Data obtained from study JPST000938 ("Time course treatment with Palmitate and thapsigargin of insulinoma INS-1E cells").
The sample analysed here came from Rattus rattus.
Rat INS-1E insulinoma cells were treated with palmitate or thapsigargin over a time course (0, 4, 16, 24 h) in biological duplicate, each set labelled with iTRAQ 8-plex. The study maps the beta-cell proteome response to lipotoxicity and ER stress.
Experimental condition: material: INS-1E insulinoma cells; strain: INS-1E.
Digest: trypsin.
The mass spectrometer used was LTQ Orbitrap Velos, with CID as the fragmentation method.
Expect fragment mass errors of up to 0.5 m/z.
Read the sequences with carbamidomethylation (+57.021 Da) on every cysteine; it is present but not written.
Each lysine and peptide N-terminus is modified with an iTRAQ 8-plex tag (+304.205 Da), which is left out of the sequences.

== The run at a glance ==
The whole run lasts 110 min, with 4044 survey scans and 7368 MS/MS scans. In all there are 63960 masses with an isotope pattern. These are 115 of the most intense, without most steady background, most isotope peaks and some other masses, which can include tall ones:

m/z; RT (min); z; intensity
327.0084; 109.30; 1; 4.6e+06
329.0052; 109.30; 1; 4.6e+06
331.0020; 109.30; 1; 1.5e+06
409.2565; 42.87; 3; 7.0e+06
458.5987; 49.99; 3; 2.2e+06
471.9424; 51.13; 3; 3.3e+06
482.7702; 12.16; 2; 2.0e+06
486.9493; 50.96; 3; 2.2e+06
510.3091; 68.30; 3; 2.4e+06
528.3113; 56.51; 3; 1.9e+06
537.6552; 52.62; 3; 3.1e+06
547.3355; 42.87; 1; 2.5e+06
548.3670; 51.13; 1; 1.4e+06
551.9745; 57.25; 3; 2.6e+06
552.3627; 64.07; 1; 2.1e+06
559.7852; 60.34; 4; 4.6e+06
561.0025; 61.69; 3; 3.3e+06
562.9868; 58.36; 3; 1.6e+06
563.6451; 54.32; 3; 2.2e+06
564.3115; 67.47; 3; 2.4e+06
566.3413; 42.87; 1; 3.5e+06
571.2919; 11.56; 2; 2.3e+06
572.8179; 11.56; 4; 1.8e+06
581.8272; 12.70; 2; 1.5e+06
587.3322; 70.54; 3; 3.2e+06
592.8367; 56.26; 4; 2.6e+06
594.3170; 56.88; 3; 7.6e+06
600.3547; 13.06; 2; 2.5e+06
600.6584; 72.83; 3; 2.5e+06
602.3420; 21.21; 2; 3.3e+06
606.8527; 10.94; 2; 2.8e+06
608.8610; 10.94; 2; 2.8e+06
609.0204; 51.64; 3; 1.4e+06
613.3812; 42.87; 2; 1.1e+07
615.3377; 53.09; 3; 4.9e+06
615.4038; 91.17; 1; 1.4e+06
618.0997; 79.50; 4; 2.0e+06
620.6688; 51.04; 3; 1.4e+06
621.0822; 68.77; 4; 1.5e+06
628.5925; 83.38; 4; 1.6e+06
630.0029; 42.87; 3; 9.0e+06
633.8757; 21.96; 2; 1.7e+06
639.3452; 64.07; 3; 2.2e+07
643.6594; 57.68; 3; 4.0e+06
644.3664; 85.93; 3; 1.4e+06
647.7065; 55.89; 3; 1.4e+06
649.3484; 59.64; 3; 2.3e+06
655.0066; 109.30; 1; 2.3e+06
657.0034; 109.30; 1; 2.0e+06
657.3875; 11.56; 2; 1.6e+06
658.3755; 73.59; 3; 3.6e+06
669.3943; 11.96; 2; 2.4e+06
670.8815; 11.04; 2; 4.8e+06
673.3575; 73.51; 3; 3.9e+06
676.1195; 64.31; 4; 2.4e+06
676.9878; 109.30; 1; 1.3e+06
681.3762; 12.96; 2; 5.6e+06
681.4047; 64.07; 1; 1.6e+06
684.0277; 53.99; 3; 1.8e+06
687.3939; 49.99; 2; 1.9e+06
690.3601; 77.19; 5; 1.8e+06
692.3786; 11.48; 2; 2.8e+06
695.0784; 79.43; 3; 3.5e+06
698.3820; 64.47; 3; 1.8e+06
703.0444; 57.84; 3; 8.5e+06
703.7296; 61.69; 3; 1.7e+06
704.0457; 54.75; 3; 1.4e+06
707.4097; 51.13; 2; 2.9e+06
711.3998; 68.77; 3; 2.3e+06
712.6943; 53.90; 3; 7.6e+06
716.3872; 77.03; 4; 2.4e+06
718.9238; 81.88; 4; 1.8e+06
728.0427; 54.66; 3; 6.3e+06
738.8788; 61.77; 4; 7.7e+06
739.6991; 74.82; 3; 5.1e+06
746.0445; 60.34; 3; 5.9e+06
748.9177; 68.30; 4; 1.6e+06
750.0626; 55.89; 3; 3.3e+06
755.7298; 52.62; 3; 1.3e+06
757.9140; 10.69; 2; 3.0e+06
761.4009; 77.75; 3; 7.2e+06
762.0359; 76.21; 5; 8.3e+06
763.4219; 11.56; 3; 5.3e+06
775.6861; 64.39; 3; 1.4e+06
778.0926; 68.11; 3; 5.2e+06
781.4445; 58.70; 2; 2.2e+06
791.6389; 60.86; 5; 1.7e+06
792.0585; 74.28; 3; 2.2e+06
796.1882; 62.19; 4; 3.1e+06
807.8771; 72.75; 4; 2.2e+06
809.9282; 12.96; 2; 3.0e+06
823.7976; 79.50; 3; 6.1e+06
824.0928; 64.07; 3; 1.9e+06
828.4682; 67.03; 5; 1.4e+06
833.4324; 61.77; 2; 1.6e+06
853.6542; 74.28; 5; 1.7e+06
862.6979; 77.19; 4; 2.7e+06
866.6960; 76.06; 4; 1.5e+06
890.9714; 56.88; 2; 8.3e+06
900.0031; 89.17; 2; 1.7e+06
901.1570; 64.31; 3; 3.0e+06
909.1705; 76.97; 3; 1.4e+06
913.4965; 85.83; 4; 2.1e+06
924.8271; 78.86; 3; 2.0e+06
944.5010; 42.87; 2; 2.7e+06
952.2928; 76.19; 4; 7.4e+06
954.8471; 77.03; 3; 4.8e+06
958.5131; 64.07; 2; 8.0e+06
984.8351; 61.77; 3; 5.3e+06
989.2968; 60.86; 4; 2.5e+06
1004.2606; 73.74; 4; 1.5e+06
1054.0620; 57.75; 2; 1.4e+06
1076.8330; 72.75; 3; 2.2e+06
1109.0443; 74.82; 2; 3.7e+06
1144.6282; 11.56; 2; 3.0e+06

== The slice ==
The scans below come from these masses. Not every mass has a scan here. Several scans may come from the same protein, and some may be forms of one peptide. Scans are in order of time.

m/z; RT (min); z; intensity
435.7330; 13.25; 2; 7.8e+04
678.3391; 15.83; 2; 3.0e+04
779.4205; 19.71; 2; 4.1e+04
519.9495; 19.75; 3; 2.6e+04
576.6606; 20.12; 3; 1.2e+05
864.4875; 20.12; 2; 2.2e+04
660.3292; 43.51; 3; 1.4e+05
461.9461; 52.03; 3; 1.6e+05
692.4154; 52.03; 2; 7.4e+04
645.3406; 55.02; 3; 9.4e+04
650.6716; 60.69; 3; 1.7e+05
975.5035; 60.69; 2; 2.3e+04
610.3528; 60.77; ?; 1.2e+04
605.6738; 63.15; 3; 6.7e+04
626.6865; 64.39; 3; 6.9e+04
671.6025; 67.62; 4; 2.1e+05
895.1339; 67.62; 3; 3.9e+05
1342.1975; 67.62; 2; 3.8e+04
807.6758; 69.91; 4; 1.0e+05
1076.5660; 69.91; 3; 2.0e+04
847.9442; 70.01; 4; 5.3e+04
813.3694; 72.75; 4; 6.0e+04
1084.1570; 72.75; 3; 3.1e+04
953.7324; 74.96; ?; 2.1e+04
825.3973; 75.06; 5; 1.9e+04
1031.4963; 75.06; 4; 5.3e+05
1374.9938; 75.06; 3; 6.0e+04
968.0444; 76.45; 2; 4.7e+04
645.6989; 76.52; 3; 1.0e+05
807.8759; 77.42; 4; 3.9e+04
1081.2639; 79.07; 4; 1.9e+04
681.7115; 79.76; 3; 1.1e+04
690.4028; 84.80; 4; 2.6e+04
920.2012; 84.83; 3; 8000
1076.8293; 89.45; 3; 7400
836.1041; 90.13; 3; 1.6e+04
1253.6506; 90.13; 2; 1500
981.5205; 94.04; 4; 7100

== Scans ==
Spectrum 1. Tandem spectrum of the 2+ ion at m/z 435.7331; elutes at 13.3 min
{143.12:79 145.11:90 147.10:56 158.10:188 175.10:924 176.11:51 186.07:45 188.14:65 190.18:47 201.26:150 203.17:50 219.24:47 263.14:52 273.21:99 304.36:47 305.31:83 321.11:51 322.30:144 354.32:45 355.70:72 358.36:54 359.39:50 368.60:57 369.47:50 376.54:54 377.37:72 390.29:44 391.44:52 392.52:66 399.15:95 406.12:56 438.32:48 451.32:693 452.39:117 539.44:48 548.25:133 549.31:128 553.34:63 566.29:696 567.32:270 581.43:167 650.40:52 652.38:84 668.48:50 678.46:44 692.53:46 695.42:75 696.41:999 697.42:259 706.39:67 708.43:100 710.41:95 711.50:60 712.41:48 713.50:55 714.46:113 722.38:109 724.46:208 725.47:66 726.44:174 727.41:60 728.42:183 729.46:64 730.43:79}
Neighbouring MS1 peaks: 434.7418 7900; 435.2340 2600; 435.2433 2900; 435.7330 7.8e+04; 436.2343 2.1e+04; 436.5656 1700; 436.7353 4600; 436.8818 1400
Explained peaks: -
Top hit: unknown

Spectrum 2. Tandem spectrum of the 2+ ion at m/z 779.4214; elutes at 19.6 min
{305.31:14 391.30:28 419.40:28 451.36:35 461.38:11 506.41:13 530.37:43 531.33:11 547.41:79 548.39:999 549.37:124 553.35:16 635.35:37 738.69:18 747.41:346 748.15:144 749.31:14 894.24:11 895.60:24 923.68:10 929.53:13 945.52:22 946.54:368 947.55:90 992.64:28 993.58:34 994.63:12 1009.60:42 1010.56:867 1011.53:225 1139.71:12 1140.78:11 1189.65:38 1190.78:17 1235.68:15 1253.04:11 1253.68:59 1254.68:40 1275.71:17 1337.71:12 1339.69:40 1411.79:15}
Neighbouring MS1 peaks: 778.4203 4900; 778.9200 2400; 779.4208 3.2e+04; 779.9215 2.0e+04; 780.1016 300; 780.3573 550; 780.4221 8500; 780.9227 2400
Explained peaks: y1 at 451.36 | y2 at 548.39 | b1 at 419.40 | b3 at 635.35 | b5 at 895.60 | b6 at 1010.56 | y2-H2O at 530.37 | b6-H2O at 992.64 | b6-NH3 at 993.58 | a1 at 391.30 | y2 isotope at 549.37 | b6-NH3 isotope at 994.63 | b6 isotope at 1011.53
Top hit: NSELM[+15.9949]DPK
Conf.: 99%
Protein: Golgi apparatus protein 1 (Glg1, Q62638, Rattus norvegicus)

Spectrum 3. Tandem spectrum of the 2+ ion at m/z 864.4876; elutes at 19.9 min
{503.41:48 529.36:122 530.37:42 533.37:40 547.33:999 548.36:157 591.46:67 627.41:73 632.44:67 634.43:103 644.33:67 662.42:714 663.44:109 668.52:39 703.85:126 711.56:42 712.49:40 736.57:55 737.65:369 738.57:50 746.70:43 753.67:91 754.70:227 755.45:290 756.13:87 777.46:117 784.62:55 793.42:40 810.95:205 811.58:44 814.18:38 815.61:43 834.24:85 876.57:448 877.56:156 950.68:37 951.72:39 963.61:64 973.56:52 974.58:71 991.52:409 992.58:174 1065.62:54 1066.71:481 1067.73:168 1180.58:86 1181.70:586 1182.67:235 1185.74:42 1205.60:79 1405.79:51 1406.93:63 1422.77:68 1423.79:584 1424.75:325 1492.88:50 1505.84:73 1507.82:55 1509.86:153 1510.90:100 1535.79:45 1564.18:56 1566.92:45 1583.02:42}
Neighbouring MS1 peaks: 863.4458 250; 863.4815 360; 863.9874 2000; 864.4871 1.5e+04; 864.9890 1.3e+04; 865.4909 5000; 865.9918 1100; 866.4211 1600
Explained peaks: y5 at 547.33 | y6 at 662.42 | y7 at 777.46 | y8 at 876.57 | y9 at 991.52 | b1 at 737.65 | b3 at 951.72 | b4 at 1066.71 | b5 at 1181.70 | y5-H2O at 529.36 | y6-H2O at 644.33 | y9-H2O at 973.56 | y9-NH3 at 974.58 | y5 isotope at 548.36 | y6 isotope at 663.44 | b1 isotope at 738.57 | y8 isotope at 877.56 | y9 isotope at 992.58 | b4 isotope at 1067.73 | b5 isotope at 1182.67
Top hit: KDVDDATLSR
Conf.: 99%
Protein: Peripherin (Prph, P21807, Rattus norvegicus)

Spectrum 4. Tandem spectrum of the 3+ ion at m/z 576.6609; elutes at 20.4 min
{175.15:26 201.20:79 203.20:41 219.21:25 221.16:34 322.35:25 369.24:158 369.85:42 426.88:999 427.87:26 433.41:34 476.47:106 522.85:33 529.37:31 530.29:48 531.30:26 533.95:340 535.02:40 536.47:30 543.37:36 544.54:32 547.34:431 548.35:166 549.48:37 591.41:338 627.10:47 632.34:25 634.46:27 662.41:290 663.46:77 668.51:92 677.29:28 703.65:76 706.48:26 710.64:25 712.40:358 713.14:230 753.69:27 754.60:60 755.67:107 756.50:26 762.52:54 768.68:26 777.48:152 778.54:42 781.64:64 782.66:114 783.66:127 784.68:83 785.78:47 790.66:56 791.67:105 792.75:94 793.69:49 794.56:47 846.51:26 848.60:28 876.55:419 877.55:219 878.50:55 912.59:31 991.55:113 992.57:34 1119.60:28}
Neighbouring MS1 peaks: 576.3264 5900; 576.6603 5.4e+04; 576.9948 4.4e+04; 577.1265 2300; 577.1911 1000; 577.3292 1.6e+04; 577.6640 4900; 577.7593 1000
Same neutral mass as scan 3, at another charge. Shared peaks include that scan's y5, y6, y7, y8 and y9.
Explained peaks: y1 at 175.15 | y5 at 547.34 | y6 at 662.41 | y7 at 777.48 | y8 at 876.55 | y9 at 991.55 | b1++ at 369.24 | b2++ at 426.88 | b4++ at 533.95 | b5++ at 591.41 | b6++ at 627.10 | y5-H2O at 529.37 | b7-H2O++ at 668.51 | b3++ or y4 at 476.47 | y5 isotope at 548.35 | y6 isotope at 663.46 | y7 isotope at 778.54 | y8 isotope at 877.55 | y9 isotope at 992.57
Top hit: KDVDDATLSR
Conf.: 99%
Protein: Peripherin (Prph, P21807, Rattus norvegicus)

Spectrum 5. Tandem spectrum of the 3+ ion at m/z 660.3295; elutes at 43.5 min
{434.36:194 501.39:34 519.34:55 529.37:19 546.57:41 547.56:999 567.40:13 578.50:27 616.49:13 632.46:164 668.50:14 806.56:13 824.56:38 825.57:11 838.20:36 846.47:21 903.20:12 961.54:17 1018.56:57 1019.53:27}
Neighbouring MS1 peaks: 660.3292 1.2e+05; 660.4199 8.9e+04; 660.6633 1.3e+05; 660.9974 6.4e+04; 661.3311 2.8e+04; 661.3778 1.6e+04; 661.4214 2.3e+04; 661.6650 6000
Explained peaks: y7 at 846.47 | y10++ at 578.50 | b5 at 824.56 | y11-H2O+++ at 434.36 | b5 isotope at 825.57
Top hit: PTGTYHGDSDLQLDR
Conf.: 90%
Protein: Tubulin beta-5 chain (Tubb5, P69897, Rattus norvegicus)

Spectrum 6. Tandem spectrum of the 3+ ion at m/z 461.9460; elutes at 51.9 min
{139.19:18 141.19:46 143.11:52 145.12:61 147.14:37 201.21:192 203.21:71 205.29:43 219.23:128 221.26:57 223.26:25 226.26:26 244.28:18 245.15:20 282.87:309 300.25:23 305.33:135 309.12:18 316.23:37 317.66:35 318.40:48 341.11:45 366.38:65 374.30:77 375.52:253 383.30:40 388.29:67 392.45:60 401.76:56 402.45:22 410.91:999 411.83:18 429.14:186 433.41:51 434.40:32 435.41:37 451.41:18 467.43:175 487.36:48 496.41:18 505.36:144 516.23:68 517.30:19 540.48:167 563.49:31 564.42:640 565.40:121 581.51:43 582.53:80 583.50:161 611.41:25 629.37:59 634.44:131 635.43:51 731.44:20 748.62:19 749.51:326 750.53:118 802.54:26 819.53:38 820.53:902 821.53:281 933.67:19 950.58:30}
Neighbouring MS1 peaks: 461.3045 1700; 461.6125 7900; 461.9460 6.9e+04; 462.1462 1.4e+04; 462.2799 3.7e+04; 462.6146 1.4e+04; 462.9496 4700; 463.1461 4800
Explained peaks: y1 at 451.41 | y1++ at 226.26 | y2 at 564.42 | y2++ at 282.87 | b1 at 392.45 | b2 at 505.36 | b3 at 634.44 | b4 at 749.51 | b4++ at 375.52 | b5 at 820.53 | b5++ at 410.91 | b6 at 933.67 | b6++ at 467.43 | y1-H2O at 433.41 | b2-H2O at 487.36 | b4-H2O at 731.44 | b5-H2O++ at 401.76 | y2 isotope at 565.40 | b5 isotope at 821.53
Top hit: SLEDALK
Conf.: 98%
Protein: Transmembrane protein 214 (Tmem214, A1L1L2, Rattus norvegicus)

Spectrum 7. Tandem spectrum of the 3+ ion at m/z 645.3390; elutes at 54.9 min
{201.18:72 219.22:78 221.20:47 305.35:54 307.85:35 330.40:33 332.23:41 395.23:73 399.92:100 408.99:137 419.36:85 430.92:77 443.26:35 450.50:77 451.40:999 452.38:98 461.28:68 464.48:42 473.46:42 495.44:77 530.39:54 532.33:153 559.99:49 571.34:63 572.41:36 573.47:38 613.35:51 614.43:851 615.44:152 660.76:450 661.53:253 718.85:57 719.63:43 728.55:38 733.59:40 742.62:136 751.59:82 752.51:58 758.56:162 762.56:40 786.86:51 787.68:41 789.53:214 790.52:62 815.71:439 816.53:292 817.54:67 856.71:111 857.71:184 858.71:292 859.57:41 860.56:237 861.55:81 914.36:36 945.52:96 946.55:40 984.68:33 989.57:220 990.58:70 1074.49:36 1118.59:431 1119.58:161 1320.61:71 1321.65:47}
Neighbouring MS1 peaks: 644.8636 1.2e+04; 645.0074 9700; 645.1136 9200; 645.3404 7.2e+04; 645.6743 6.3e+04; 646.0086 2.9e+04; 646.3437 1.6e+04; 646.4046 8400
Explained peaks: y1 at 451.40 | y2 at 614.43 | y2++ at 307.85 | y3 at 816.53 | y3++ at 408.99 | y4 at 945.52 | y4++ at 473.46 | y5 at 1074.49 | y6++ at 573.47 | y9++ at 758.56 | b1 at 419.36 | b2 at 532.33 | b4 at 789.53 | b5 at 860.56 | b5++ at 430.92 | b6 at 989.57 | b6++ at 495.44 | b7 at 1118.59 | b7++ at 559.99 | b8 at 1320.61 | b8++ at 660.76 | b9++ at 742.62 | b9-H2O++ at 733.59 | y1 isotope at 452.38 | y2 isotope at 615.44 | b4 isotope at 790.52 | y3 isotope at 817.54 | b5 isotope at 861.55 | y4 isotope at 946.55 | b6 isotope at 990.58 | b7 isotope at 1119.58 | b8 isotope at 1321.65
Top hit: NLQEAEEW[+15.9949]YK
Conf.: 90%
Protein: Peripherin (Prph, P21807, Rattus norvegicus) (or a close relative)

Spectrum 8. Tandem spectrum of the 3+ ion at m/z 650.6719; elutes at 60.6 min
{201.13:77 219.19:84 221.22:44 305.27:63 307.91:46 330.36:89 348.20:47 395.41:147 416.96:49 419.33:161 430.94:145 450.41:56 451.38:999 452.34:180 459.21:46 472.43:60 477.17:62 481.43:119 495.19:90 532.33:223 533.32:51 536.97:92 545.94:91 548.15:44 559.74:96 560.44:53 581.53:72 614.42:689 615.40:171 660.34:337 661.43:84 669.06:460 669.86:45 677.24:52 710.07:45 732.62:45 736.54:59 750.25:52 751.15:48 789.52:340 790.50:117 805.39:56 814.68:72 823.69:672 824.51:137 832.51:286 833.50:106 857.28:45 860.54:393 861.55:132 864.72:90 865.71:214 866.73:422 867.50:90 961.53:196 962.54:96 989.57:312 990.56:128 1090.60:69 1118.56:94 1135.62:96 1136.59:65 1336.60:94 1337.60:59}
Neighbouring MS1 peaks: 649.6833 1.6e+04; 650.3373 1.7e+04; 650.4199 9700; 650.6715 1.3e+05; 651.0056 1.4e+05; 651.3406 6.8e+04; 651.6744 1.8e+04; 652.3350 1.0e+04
Against scan 7, this peptide measures about 16.00 Da heavier. The peaks in common include that scan's b5++, b6, b6++, b7, b7++, y1, y2 and y2++. Shifted by that mass, divided by the ion's charge: that scan's b8 to 1336.60, b8++ to 669.06, y3 to 832.51, y3++ to 416.96, y4 to 961.53.
Explained peaks: y1 at 451.38 | y2 at 614.42 | y2++ at 307.91 | y3 at 832.51 | y3++ at 416.96 | y4 at 961.53 | y4++ at 481.43 | y5 at 1090.60 | y5++ at 545.94 | y6++ at 581.53 | y8++ at 710.07 | b1 at 419.33 | b2 at 532.33 | b4 at 789.52 | b4++ at 395.41 | b5 at 860.54 | b5++ at 430.94 | b6 at 989.57 | b6++ at 495.19 | b7 at 1118.56 | b7++ at 559.74 | b8 at 1336.60 | b8++ at 669.06 | y5-H2O++ at 536.97 | y1 isotope at 452.34 | b2 isotope at 533.32 | y2 isotope at 615.40 | b4 isotope at 790.50 | y3 isotope at 833.50 | b5 isotope at 861.55 | y4 isotope at 962.54 | b6 isotope at 990.56 | b8 isotope at 1337.60
Top hit: NLQEAEEW[+31.9898]YK
Conf.: 90%
Protein: Peripherin (Prph, P21807, Rattus norvegicus) (or a close relative)

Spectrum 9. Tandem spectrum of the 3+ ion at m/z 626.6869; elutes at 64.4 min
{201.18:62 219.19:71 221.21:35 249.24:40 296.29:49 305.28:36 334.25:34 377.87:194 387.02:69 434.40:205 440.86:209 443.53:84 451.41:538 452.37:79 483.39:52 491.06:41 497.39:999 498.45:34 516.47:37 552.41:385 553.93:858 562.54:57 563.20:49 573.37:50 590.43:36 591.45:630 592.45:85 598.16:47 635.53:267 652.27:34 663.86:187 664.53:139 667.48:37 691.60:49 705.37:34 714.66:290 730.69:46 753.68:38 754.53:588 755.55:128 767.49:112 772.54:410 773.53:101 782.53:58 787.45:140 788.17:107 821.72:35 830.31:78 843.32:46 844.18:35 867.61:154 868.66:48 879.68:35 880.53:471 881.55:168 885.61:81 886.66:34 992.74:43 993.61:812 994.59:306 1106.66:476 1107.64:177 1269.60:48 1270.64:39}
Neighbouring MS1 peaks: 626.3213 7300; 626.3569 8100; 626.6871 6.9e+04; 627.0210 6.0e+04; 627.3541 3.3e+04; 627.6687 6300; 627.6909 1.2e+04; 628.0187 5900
Explained peaks: y1 at 451.41 | y2 at 552.41 | y3++ at 305.28 | y4 at 772.54 | y5 at 885.61 | y5++ at 443.53 | b1 at 452.37 | b3 at 652.27 | b4 at 767.49 | b5 at 880.53 | b5++ at 440.86 | b6 at 993.61 | b6++ at 497.39 | b7 at 1106.66 | b7++ at 553.93 | b8 at 1269.60 | b8++ at 635.53 | b9++ at 663.86 | b10++ at 714.66 | y3-H2O at 591.45 | y4-H2O at 754.53 | y5-H2O at 867.61 | y1-NH3 or y5-H2O++ at 434.40 | y4 isotope at 773.53 | y5-H2O isotope at 868.66 | b5 isotope at 881.55 | y5 isotope at 886.66 | b6 isotope at 994.59 | b7 isotope at 1107.64 | b8 isotope at 1270.64
Top hit: M[+15.9949]AEDLILYGTK
Conf.: 99%
Protein: Argininosuccinate lyase (Asl, P20673, Rattus norvegicus)

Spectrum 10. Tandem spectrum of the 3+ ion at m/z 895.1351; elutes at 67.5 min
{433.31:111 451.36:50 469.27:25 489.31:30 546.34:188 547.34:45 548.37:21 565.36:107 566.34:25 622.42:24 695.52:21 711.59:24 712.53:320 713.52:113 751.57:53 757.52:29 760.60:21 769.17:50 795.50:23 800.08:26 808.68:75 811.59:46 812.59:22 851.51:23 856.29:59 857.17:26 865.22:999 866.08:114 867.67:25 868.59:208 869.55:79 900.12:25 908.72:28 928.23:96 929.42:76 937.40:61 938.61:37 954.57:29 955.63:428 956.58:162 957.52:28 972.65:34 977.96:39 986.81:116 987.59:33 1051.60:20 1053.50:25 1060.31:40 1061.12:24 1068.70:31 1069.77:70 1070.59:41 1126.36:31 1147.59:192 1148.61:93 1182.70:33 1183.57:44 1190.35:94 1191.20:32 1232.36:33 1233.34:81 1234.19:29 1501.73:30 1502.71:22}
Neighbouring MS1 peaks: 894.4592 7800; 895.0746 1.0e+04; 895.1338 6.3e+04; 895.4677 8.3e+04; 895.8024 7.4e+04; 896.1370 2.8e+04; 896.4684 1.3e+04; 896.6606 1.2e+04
Explained peaks: y1 at 451.36 | y2 at 565.36 | y3 at 712.53 | y4 at 811.59 | y5 at 868.59 | y6 at 955.63 | y7 at 1068.70 | y8 at 1182.70 | y11++ at 769.17 | y16++ at 1069.77 | b1 at 433.31 | b2 at 546.34 | b4 at 757.52 | b7 at 1147.59 | b10 at 1501.73 | b10++ at 751.57 | b12++ at 865.22 | b15++ at 986.81 | y5-NH3 at 851.51 | b14-H2O++ at 928.23 | y2 isotope at 566.34 | y3 isotope at 713.52 | y4 isotope at 812.59 | y5 isotope at 869.55 | y6 isotope at 956.58 | b7 isotope at 1148.61 | b10 isotope at 1502.71
Top hit: QLPNGDW[+31.9898]PQENISGVFNK
Conf.: 90%
Protein: Lanosterol synthase (Lss, P48450, Rattus norvegicus)

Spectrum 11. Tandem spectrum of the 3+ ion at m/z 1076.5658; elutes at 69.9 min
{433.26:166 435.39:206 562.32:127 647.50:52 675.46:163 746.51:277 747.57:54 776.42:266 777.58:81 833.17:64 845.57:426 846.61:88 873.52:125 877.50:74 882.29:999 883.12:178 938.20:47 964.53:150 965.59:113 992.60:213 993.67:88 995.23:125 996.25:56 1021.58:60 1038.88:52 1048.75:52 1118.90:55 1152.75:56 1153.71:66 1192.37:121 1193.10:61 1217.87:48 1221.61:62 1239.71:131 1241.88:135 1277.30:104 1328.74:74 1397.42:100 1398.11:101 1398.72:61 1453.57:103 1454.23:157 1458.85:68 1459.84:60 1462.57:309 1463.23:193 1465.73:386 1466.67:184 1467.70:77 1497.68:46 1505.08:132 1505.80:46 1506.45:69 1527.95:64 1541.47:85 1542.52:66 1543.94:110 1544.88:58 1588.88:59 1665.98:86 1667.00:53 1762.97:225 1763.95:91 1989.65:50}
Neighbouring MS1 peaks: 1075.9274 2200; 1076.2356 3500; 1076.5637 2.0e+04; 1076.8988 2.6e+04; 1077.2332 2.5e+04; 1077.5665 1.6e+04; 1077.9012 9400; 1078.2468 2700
Explained peaks: y3 at 435.39 | y6 at 776.42 | y7 at 877.50 | y8 at 964.53 | y12 at 1665.98 | y13 at 1762.97 | y13++ at 882.29 | y15++ at 995.23 | y16++ at 1038.88 | y17++ at 1118.90 | y18++ at 1192.37 | y19++ at 1241.88 | y20++ at 1277.30 | y22++ at 1398.11 | b1 at 433.26 | b2 at 562.32 | b3 at 675.46 | b4 at 746.51 | b5 at 845.57 | b6 at 992.60 | b7 at 1152.75 | b8 at 1239.71 | b10 at 1465.73 | b20++ at 1397.42 | b8-H2O at 1221.61 | b17-H2O++ at 1217.87 | b21-NH3++ at 1462.57 | a3 at 647.50 | b4 isotope at 747.57 | y6 isotope at 777.58 | b5 isotope at 846.61 | y8 isotope at 965.59 | b6 isotope at 993.67 | b10 isotope at 1466.67 | y12 isotope at 1667.00 | y13 isotope at 1763.95
Top hit: QELAVFCSPEPPAKTSTPEDFIR
Conf.: 99%
Protein: Talin 1 (Tln1, G3V852, Rattus norvegicus)

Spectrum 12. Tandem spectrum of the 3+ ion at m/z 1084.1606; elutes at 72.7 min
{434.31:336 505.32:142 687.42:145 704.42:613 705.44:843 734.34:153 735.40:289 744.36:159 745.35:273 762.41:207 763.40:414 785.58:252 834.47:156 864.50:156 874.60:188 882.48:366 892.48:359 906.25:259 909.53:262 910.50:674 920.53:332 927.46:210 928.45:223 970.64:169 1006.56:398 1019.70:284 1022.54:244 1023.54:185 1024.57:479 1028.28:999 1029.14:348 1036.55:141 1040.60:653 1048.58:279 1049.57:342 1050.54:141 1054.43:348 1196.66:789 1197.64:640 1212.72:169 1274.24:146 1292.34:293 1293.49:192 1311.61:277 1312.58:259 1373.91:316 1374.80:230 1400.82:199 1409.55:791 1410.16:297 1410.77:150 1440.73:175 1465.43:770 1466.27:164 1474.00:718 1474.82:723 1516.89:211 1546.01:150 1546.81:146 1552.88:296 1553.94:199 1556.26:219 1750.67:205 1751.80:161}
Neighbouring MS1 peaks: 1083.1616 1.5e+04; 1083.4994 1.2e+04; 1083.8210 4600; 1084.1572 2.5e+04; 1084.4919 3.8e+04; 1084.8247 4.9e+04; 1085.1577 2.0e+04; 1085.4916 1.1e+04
Explained peaks: y6 at 704.42 | y8 at 920.53 | y10 at 1196.66 | y11 at 1311.61 | y15++ at 909.53 | y21++ at 1292.34 | y22++ at 1373.91 | y23++ at 1409.55 | b1 at 434.31 | b2 at 505.32 | b13++ at 970.64 | b14++ at 1028.28 | b18++ at 1274.24 | b22++ at 1465.43 | y6-NH3 at 687.42 | y10 isotope at 1197.64 | y11 isotope at 1312.58
Top hit: EAYCLQYSNNLQEDIYSETSGHFR and a sodium ion in place of a proton (+21.982 Da), position not fixed by the fragments
Conf.: 40%
Other possibilities: another sequence or form - 60%
Protein: Annexin A10 (Anxa10, A0ABK0L9T9, Rattus norvegicus), if the peptide is right

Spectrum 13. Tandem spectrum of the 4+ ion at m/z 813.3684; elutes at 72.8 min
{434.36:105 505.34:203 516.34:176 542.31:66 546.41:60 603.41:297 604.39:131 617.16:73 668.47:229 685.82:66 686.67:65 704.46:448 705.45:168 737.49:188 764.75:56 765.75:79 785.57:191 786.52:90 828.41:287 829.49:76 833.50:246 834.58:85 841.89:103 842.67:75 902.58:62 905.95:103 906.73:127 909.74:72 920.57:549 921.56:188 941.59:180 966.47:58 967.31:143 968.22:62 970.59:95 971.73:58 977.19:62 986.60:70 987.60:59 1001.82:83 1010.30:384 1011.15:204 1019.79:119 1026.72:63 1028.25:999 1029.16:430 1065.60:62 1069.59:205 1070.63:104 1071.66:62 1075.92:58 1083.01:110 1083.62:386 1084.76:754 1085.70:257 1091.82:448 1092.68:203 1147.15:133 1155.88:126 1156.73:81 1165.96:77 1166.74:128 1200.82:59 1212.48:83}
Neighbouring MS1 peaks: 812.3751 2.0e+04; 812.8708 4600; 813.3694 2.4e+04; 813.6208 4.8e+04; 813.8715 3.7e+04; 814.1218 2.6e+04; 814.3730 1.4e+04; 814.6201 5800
Explained peaks: y4 at 516.34 | y5 at 603.41 | y6 at 704.46 | y7 at 833.50 | y8 at 920.57 | y9 at 1083.62 | y9++ at 542.31 | y15++ at 909.74 | y16++ at 966.47 | y17++ at 1010.30 | y18++ at 1091.82 | y19++ at 1155.88 | y20++ at 1212.48 | b1 at 434.36 | b2 at 505.34 | b3 at 668.47 | b4 at 828.41 | b5 at 941.59 | b6 at 1069.59 | b13++ at 970.59 | b14++ at 1028.25 | b15++ at 1084.76 | y8-H2O at 902.58 | y9-H2O at 1065.60 | b17-H2O++ at 1200.82 | y5 isotope at 604.39 | y6 isotope at 705.45 | b4 isotope at 829.49 | y7 isotope at 834.58 | y8 isotope at 921.56 | b6 isotope at 1070.63
Top hit: EAYCLQYSNNLQEDIYSETSGHFR and a sodium ion in place of a proton (+21.982 Da), position not fixed by the fragments
Conf.: 90%
Protein: Annexin A10 (Anxa10, A0ABK0L9T9, Rattus norvegicus)

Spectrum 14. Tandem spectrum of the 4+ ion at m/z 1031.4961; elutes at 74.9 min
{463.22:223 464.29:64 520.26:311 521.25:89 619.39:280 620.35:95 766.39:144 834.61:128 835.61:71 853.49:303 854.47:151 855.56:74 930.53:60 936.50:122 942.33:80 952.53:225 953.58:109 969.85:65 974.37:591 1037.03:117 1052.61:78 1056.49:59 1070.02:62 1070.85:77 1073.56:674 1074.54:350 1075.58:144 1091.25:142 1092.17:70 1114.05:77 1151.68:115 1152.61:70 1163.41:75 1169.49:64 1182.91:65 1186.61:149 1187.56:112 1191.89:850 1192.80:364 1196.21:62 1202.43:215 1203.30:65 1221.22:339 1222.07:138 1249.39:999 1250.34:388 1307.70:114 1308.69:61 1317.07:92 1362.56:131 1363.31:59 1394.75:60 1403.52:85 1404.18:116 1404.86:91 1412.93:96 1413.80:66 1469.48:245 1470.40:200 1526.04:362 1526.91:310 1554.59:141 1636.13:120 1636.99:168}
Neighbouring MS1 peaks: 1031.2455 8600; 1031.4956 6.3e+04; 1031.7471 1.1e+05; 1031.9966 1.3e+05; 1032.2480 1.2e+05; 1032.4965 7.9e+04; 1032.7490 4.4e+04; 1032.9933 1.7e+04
Explained peaks: y3 at 463.22 | y4 at 520.26 | y5 at 619.39 | y6 at 766.39 | y7 at 853.49 | y9 at 1073.56 | y10 at 1186.61 | y34+++ at 1221.22 | b6 at 834.61 | b7 at 1052.61 | b8 at 1151.68 | b10 at 1307.70 | b11 at 1394.75 | b19++ at 1070.02 | b21++ at 1191.89 | b22++ at 1249.39 | b24++ at 1362.56 | b25++ at 1412.93 | b26++ at 1469.48 | b27++ at 1526.04 | b28++ at 1554.59 | b29++ at 1636.13 | y9-NH3 at 1056.49 | y10-NH3 at 1169.49 | y3 isotope at 464.29 | y4 isotope at 521.25 | y5 isotope at 620.35 | b6 isotope at 835.61 | y7 isotope at 854.47 | y9 isotope at 1074.54 | b8 isotope at 1152.61 | y10 isotope at 1187.56 | b10 isotope at 1308.69
Top hit: GTNTGVW[+31.9898]VGVSGSEASEALSRDPETLLGYSM[+15.9949]VGCQR
Conf.: 85%
Other possibilities: another sequence or form - 15%
Protein: Fatty acid synthase (Fasn, P12785, Rattus norvegicus)

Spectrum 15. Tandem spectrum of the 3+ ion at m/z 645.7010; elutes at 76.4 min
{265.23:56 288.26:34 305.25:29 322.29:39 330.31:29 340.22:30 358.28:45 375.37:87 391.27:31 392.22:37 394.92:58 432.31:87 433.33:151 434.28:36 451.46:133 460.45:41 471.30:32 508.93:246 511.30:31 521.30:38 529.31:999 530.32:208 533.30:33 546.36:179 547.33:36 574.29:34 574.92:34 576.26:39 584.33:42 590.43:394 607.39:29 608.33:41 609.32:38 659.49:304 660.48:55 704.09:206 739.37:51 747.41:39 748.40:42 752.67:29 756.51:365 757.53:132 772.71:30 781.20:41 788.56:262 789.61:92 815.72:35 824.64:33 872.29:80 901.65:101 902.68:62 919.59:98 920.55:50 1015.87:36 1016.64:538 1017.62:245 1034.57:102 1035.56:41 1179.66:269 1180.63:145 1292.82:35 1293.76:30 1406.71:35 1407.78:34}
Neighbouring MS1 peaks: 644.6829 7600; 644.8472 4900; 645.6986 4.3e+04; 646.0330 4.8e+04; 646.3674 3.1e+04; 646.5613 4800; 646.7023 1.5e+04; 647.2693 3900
Explained peaks: y2 at 288.26 | y3 at 375.37 | y4 at 432.31 | y5 at 529.31 | y5++ at 265.23 | y6++ at 322.29 | y7 at 756.51 | y8 at 919.59 | y8++ at 460.45 | y9 at 1034.57 | y10++ at 574.29 | b1 at 433.33 | b2 at 546.36 | b3 at 659.49 | b4 at 788.56 | b5 at 901.65 | b6 at 1016.64 | b7 at 1179.66 | b7++ at 590.43 | b8 at 1292.82 | b9 at 1406.71 | b9++ at 704.09 | b10++ at 752.67 | b11++ at 781.20 | b12++ at 824.64 | y3-NH3 at 358.28 | y5-H2O at 511.30 | b13-H2O++ at 872.29 | y8-H2O++ or b5++ at 451.46 | y9-H2O++ or b6++ at 508.93 | b1 isotope at 434.28 | y5 isotope at 530.32 | b2 isotope at 547.33 | b3 isotope at 660.48 | y7 isotope at 757.53 | b4 isotope at 789.61 | b5 isotope at 902.68 | y8 isotope at 920.55 | b6 isotope at 1017.62 | y9 isotope at 1035.56 | b7 isotope at 1180.63 | b8 isotope at 1293.76 | b9 isotope at 1407.78
Top hit: QLIELDYLNPGSIR
Conf.: 99%
Protein: Probable ATP-dependent RNA helicase DDX20 (Ddx20, F1MAM8, Rattus norvegicus)

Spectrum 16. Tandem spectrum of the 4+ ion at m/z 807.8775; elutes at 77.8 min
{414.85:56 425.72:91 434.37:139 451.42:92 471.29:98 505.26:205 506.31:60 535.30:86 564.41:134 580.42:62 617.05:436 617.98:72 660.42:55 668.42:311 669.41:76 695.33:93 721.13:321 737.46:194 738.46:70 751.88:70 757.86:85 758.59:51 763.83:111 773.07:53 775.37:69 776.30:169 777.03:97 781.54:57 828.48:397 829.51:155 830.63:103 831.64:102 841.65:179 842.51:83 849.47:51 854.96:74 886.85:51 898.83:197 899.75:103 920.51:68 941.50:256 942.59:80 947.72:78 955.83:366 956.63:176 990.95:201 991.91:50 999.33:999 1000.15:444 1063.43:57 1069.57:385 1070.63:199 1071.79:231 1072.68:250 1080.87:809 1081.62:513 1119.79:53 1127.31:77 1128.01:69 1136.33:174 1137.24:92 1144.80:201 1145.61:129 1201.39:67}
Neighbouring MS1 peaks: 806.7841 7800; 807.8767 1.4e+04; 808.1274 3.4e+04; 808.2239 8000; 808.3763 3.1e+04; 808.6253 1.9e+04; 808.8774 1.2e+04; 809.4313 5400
Against scan 13, the neutral mass is about 21.96 Da lighter. Recurring here: that scan's b1, b2, b3, b4, b5, b6 and y8. Shifted by that mass, divided by the ion's charge: that scan's y15++ to 898.83, y16++ to 955.83, y17++ to 999.33, y18++ to 1080.87, y19++ to 1144.80.
Explained peaks: y8 at 920.51 | y12++ at 721.13 | y14++ at 841.65 | y15++ at 898.83 | y16++ at 955.83 | y17++ at 999.33 | y18++ at 1080.87 | y19++ at 1144.80 | y20++ at 1201.39 | b1 at 434.37 | b2 at 505.26 | b3 at 668.42 | b4 at 828.48 | b5 at 941.50 | b6 at 1069.57 | b7++ at 617.05 | b2 isotope at 506.31 | b3 isotope at 669.41 | b4 isotope at 829.51 | b5 isotope at 942.59 | b6 isotope at 1070.63
Top hit: EAYCLQYSNNLQEDIYSETSGHFR
Conf.: 99%
Protein: Annexin A10 (Anxa10, A0ABK0L9T9, Rattus norvegicus)

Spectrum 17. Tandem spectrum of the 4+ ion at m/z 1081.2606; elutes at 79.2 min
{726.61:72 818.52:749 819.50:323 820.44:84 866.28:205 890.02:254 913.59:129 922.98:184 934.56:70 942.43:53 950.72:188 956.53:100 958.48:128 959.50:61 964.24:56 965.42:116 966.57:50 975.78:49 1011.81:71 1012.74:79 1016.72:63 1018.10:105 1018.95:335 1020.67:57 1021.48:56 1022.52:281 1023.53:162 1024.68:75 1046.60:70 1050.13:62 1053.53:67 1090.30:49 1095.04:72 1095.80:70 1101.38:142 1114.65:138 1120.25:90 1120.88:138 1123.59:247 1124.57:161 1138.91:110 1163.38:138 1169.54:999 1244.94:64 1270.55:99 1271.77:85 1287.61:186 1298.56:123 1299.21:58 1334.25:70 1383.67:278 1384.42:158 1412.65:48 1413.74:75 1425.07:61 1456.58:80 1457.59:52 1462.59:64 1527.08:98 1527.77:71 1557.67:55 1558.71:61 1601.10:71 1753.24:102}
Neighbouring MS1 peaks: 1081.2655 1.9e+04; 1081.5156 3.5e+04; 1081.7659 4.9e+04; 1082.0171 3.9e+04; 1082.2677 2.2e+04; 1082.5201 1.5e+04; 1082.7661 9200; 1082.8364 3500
Explained peaks: y6 at 818.52 | y7 at 965.42 | y8 at 1022.52 | y9 at 1123.59 | y10 at 1270.55 | y12 at 1456.58 | y13 at 1557.67 | b6 at 1016.72 | b10 at 1412.65 | b13++ at 913.59 | b14++ at 964.24 | b15++ at 1020.67 | b17++ at 1138.91 | b20++ at 1298.56 | b23+++ at 956.53 | b24++ at 1462.59 | b25++ at 1527.08 | b28+++ at 1120.25 | b29++ at 1753.24 | b22++ or b34+++ at 1383.67 | y6 isotope at 819.50 | y7 isotope at 966.57 | y8 isotope at 1023.53 | y9 isotope at 1124.57 | y12 isotope at 1457.59 | y13 isotope at 1558.71
Top hit: ERPEISPPSDFEHTIHVGFDAVTGEFTGM[+15.9949]PEQW[+31.9898]AR
Conf.: 80%
Other possibilities: another sequence or form - 20%
Protein: Serine/threonine-protein kinase PAK 2 (Pak2, Q64303, Rattus norvegicus), if the peptide is right

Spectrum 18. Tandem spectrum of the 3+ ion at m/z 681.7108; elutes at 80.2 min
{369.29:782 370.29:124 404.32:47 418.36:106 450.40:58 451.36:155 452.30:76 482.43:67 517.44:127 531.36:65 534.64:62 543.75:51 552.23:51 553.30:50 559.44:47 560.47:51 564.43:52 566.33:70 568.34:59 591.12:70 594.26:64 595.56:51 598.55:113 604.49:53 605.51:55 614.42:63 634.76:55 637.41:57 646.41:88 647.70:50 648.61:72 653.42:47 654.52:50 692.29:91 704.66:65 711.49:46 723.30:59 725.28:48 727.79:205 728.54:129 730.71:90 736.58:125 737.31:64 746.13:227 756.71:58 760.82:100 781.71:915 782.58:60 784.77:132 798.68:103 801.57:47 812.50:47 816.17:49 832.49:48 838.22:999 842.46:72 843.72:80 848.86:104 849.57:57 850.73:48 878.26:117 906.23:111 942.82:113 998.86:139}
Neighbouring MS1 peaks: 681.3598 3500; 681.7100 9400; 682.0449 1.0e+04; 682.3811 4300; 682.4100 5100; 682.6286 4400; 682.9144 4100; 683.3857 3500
Explained peaks: -
Top hit: unidentified

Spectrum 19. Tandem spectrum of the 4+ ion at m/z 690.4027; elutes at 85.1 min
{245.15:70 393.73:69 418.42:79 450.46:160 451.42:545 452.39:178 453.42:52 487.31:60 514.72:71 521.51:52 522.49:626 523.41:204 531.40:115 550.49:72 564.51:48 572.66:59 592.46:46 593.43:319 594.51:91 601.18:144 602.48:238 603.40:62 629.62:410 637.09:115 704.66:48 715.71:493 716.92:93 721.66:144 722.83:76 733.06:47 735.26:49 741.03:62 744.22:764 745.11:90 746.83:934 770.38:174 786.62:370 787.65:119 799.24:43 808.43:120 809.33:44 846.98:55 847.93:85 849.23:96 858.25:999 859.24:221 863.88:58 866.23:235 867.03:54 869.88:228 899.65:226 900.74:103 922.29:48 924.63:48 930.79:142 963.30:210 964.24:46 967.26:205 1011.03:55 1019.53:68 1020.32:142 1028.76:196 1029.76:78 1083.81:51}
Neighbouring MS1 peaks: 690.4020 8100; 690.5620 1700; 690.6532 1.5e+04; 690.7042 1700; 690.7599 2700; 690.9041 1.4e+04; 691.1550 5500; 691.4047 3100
Explained peaks: y1 at 451.42 | y2 at 522.49 | y3 at 593.43 | y4 at 721.66 | y8++ at 601.18 | y9++ at 629.62 | y11++ at 715.71 | y12++ at 744.22 | y13++ at 808.43 | y14++ at 866.23 | y15++ at 930.79 | b1 at 418.42 | b2 at 531.40 | b3 at 602.48 | b5 at 786.62 | b6 at 899.65 | b6++ at 450.46 | b7 at 1028.76 | b9++ at 637.09 | b14++ at 858.25 | b16++ at 963.30 | b18++ at 1083.81 | b14-H2O++ at 849.23 | y1 isotope at 452.39 | y2 isotope at 523.41 | y3 isotope at 594.51 | b3 isotope at 603.40 | y4 isotope at 722.83 | b5 isotope at 787.65 | b6 isotope at 900.74 | b7 isotope at 1029.76
Top hit: LLAALLEDEGGN[+0.9840]GRPLLQAAK
Conf.: 95%
Protein: Talin 1 (Tln1, G3V852, Rattus norvegicus)

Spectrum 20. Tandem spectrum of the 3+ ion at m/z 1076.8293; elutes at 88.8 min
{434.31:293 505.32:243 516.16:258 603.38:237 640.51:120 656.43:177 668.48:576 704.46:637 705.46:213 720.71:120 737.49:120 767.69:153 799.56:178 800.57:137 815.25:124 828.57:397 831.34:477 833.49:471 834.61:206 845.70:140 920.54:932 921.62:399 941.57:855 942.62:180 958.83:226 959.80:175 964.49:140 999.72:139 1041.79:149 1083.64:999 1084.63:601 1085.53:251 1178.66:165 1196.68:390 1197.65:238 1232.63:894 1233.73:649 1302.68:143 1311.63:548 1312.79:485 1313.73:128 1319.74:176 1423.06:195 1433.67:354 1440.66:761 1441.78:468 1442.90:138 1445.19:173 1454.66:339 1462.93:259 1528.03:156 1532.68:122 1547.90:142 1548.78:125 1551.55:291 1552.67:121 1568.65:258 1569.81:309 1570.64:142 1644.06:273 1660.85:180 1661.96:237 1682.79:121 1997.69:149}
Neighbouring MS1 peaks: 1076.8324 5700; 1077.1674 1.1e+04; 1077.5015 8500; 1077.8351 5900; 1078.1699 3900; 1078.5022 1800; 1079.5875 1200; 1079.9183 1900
The same neutral mass as scan 16, in a different charge state, but 11 min later. The peaks in common include scan 16's b1, b2, b3, b4, b5 and y8.
Explained peaks: y5 at 603.38 | y6 at 704.46 | y7 at 833.49 | y8 at 920.54 | y9 at 1083.64 | y10 at 1196.68 | y11 at 1311.63 | y11++ at 656.43 | y12 at 1440.66 | y13 at 1568.65 | b1 at 434.31 | b2 at 505.32 | b3 at 668.48 | b4 at 828.57 | b5 at 941.57 | b7 at 1232.63 | b8 at 1319.74 | b9 at 1433.67 | b10 at 1547.90 | b11 at 1660.85 | b23++ at 1528.03 | y10-H2O at 1178.66 | b8-NH3 at 1302.68 | b22-H2O++ at 1445.19 | a3 at 640.51 | y18+++ or y12++ at 720.71 | y6 isotope at 705.46 | y7 isotope at 834.61 | y8 isotope at 921.62 | b5 isotope at 942.62 | y9 isotope at 1084.63 | y10 isotope at 1197.65 | b7 isotope at 1233.73 | y11 isotope at 1312.79 | y12 isotope at 1441.78 | b10 isotope at 1548.78 | y13 isotope at 1569.81
Top hit: EAYCLQYSNNLQEDIYSETSGHFR
Conf.: 99%
Protein: Annexin A10 (Anxa10, A0ABK0L9T9, Rattus norvegicus)

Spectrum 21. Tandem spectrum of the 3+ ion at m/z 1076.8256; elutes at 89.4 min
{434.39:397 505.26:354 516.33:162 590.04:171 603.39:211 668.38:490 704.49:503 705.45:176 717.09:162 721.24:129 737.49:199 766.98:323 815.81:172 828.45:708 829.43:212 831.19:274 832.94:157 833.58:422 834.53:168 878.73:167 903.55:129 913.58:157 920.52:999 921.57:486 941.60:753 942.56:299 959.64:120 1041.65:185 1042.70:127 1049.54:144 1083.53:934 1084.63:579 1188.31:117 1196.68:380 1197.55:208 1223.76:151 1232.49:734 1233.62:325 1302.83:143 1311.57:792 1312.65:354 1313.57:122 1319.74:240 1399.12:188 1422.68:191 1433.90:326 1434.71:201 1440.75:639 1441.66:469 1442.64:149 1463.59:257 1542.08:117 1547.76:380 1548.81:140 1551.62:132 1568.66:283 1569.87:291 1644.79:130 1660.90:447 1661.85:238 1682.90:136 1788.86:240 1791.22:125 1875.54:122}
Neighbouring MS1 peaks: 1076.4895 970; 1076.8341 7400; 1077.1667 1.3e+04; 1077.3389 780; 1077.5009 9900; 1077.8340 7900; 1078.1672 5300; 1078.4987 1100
The same precursor as scan 20. Shared peaks include scan 20's y6, y7, y8, y9, y10, y11, y12 and y13.
Explained peaks: y4 at 516.33 | y5 at 603.39 | y6 at 704.49 | y7 at 833.58 | y8 at 920.52 | y9 at 1083.53 | y10 at 1196.68 | y11 at 1311.57 | y12 at 1440.75 | y13 at 1568.66 | b1 at 434.39 | b2 at 505.26 | b3 at 668.38 | b4 at 828.45 | b5 at 941.60 | b8 at 1319.74 | b9 at 1433.90 | b10 at 1547.76 | b11 at 1660.90 | b11++ at 831.19 | b12 at 1788.86 | b13++ at 959.64 | y12-H2O at 1422.68 | a5 at 913.58 | a6 at 1041.65 | y6 isotope at 705.45 | b4 isotope at 829.43 | y7 isotope at 834.53 | y8 isotope at 921.57 | b5 isotope at 942.56 | y9 isotope at 1084.63 | y10 isotope at 1197.55 | y11 isotope at 1312.65 | b9 isotope at 1434.71 | y12 isotope at 1441.66 | b10 isotope at 1548.81 | b11 isotope at 1661.85
Top hit: EAYCLQYSNNLQEDIYSETSGHFR
Conf.: 99%
Protein: Annexin A10 (Anxa10, A0ABK0L9T9, Rattus norvegicus)

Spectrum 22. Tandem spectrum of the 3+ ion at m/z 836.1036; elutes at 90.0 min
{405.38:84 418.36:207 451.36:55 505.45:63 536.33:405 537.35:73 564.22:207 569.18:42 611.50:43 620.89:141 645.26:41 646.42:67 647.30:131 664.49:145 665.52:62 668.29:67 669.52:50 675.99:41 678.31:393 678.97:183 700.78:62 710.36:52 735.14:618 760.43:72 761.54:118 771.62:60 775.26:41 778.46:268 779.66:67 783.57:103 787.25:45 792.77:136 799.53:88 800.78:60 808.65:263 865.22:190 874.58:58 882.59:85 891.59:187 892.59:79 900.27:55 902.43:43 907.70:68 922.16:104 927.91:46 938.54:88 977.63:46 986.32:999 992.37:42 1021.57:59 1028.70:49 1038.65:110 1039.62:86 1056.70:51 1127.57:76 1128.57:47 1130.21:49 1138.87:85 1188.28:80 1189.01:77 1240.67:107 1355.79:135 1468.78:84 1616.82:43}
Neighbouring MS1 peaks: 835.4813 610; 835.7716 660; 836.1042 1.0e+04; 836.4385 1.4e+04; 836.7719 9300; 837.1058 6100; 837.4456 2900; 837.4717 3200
Explained peaks: y5 at 536.33 | y6 at 664.49 | y7 at 778.46 | y8 at 891.59 | y9 at 1038.65 | b1 at 418.36 | b2 at 505.45 | b7 at 1127.57 | b8 at 1240.67 | b8++ at 620.89 | b9 at 1355.79 | b9++ at 678.31 | b10 at 1468.78 | b10++ at 735.14 | b11++ at 808.65 | b12++ at 865.22 | b13++ at 922.16 | b14++ at 986.32 | b17++ at 1138.87 | b18++ at 1188.28 | y6-H2O at 646.42 | y7-H2O at 760.43 | y7-NH3 at 761.54 | y8-NH3 at 874.58 | y9-NH3 at 1021.57 | b11-H2O++ at 799.53 | y5 isotope at 537.35 | y6 isotope at 665.52 | y8 isotope at 892.59 | y9 isotope at 1039.62 | b7 isotope at 1128.57
Top hit: ISSCM[+15.9949]EVLDLFLNQPHAVL
Conf.: 99%
Protein: Fatty acid synthase (Fasn, P12785, Rattus norvegicus)

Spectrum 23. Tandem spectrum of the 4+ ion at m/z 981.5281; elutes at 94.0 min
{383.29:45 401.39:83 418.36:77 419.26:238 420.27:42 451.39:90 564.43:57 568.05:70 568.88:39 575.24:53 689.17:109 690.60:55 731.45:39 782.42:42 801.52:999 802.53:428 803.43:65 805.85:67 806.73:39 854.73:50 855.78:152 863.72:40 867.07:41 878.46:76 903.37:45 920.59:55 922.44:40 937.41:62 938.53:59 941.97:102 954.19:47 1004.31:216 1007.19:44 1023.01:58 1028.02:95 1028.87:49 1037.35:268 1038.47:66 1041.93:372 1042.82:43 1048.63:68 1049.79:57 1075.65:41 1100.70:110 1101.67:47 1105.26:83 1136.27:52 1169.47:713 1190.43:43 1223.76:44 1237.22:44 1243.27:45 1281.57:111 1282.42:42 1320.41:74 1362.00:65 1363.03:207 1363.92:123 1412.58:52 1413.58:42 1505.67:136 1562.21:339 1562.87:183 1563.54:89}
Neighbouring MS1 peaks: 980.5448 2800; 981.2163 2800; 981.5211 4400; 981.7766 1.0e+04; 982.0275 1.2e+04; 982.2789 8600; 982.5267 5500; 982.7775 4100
Explained peaks: y3 at 419.26 | y7 at 801.52 | y10 at 1100.70 | b5++ at 568.05 | b9 at 1562.87 | b10++ at 855.78 | b13++ at 1037.35 | b17++ at 1281.57 | b19++ at 1412.58 | b21++ at 1505.67 | b22++ at 1562.21 | b7-NH3 at 1362.00 | y3-H2O or y7++ at 401.39 | b18++ or y12 at 1363.03 | y3 isotope at 420.27 | y7 isotope at 802.53 | y10 isotope at 1101.67
Top hit: QAVKVPFALFESFPEDFYVEGLPEGVPFR
Conf.: 90%
Protein: General transcription factor II-I (Gtf2i, Q5U2Y1, Rattus norvegicus)

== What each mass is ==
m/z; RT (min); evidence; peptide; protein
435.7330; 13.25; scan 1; unknown; -
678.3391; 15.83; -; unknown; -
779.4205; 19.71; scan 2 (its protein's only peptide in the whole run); NSELM[+15.9949]DPK; Glg1 (rests on one peptide)
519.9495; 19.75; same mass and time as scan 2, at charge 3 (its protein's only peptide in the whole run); NSELM[+15.9949]DPK; Glg1 (rests on one peptide)
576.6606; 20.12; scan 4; KDVDDATLSR; Prph
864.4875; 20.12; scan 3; KDVDDATLSR; Prph
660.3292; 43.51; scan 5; PTGTYHGDSDLQLDR; Tubb5
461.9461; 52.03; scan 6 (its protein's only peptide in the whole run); SLEDALK; Tmem214 (rests on one peptide)
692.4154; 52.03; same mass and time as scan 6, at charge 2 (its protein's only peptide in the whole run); SLEDALK; Tmem214 (rests on one peptide)
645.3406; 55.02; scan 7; NLQEAEEW[+15.9949]YK; Prph (or a close relative)
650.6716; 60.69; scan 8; NLQEAEEW[+31.9898]YK; Prph (or a close relative)
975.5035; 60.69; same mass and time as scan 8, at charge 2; NLQEAEEW[+31.9898]YK; Prph (or a close relative)
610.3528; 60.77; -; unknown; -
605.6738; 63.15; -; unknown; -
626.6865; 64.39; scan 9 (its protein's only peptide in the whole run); M[+15.9949]AEDLILYGTK; Asl (rests on one peptide)
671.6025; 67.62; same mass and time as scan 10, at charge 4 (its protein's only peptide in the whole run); QLPNGDW[+31.9898]PQENISGVFNK; Lss (rests on one peptide)
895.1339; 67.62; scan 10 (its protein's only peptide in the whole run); QLPNGDW[+31.9898]PQENISGVFNK; Lss (rests on one peptide)
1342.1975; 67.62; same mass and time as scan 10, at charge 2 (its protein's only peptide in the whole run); QLPNGDW[+31.9898]PQENISGVFNK; Lss (rests on one peptide)
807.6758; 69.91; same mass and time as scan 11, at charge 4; QELAVFCSPEPPAKTSTPEDFIR; Tln1
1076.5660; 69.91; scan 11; QELAVFCSPEPPAKTSTPEDFIR; Tln1
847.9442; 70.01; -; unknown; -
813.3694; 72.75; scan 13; EAYCLQYSNNLQEDIYSETSGHFR + a sodium ion in place of a proton (+21.982 Da) (site open); Anxa10
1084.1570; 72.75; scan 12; EAYCLQYSNNLQEDIYSETSGHFR, carrying a sodium ion in place of a proton (+21.982 Da) at an undetermined site (only a guess); Anxa10, if the peptide is right
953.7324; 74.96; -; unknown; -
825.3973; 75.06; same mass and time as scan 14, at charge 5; GTNTGVW[+31.9898]VGVSGSEASEALSRDPETLLGYSM[+15.9949]VGCQR; Fasn
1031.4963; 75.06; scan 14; GTNTGVW[+31.9898]VGVSGSEASEALSRDPETLLGYSM[+15.9949]VGCQR; Fasn
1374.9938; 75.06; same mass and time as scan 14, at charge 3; GTNTGVW[+31.9898]VGVSGSEASEALSRDPETLLGYSM[+15.9949]VGCQR; Fasn
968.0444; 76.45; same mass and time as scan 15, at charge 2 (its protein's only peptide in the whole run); QLIELDYLNPGSIR; Ddx20 (rests on one peptide)
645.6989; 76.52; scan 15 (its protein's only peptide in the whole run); QLIELDYLNPGSIR; Ddx20 (rests on one peptide)
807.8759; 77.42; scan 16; EAYCLQYSNNLQEDIYSETSGHFR; Anxa10
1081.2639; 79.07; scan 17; ERPEISPPSDFEHTIHVGFDAVTGEFTGM[+15.9949]PEQW[+31.9898]AR (uncertain); Pak2, if the peptide is right
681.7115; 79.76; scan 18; unknown; -
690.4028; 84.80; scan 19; LLAALLEDEGGN[+0.9840]GRPLLQAAK; Tln1
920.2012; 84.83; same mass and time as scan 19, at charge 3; LLAALLEDEGGN[+0.9840]GRPLLQAAK; Tln1
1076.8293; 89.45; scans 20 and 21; EAYCLQYSNNLQEDIYSETSGHFR; Anxa10
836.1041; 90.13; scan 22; ISSCM[+15.9949]EVLDLFLNQPHAVL; Fasn
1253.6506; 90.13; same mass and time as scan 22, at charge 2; ISSCM[+15.9949]EVLDLFLNQPHAVL; Fasn
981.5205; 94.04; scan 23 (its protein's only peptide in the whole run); QAVKVPFALFESFPEDFYVEGLPEGVPFR; Gtf2i (rests on one peptide)

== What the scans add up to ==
- Scans 3, 4, 7 and 8: 2 peptides of Peripherin (Prph, P21807, Rattus norvegicus). These scans cover residues 199-208 and 276-285 of its 468 residues. 1 of the peptides could also come from a close relative.
- Scans 11 and 19: 2 peptides of Talin 1 (Tln1, G3V852, Rattus norvegicus). These scans cover residues 642-662 and 2204-2226 of its 2590 residues.
- Scans 14 and 22: 2 peptides of Fatty acid synthase (Fasn, P12785, Rattus norvegicus). These scans cover residues 102-137 and 2082-2100 of its 2505 residues.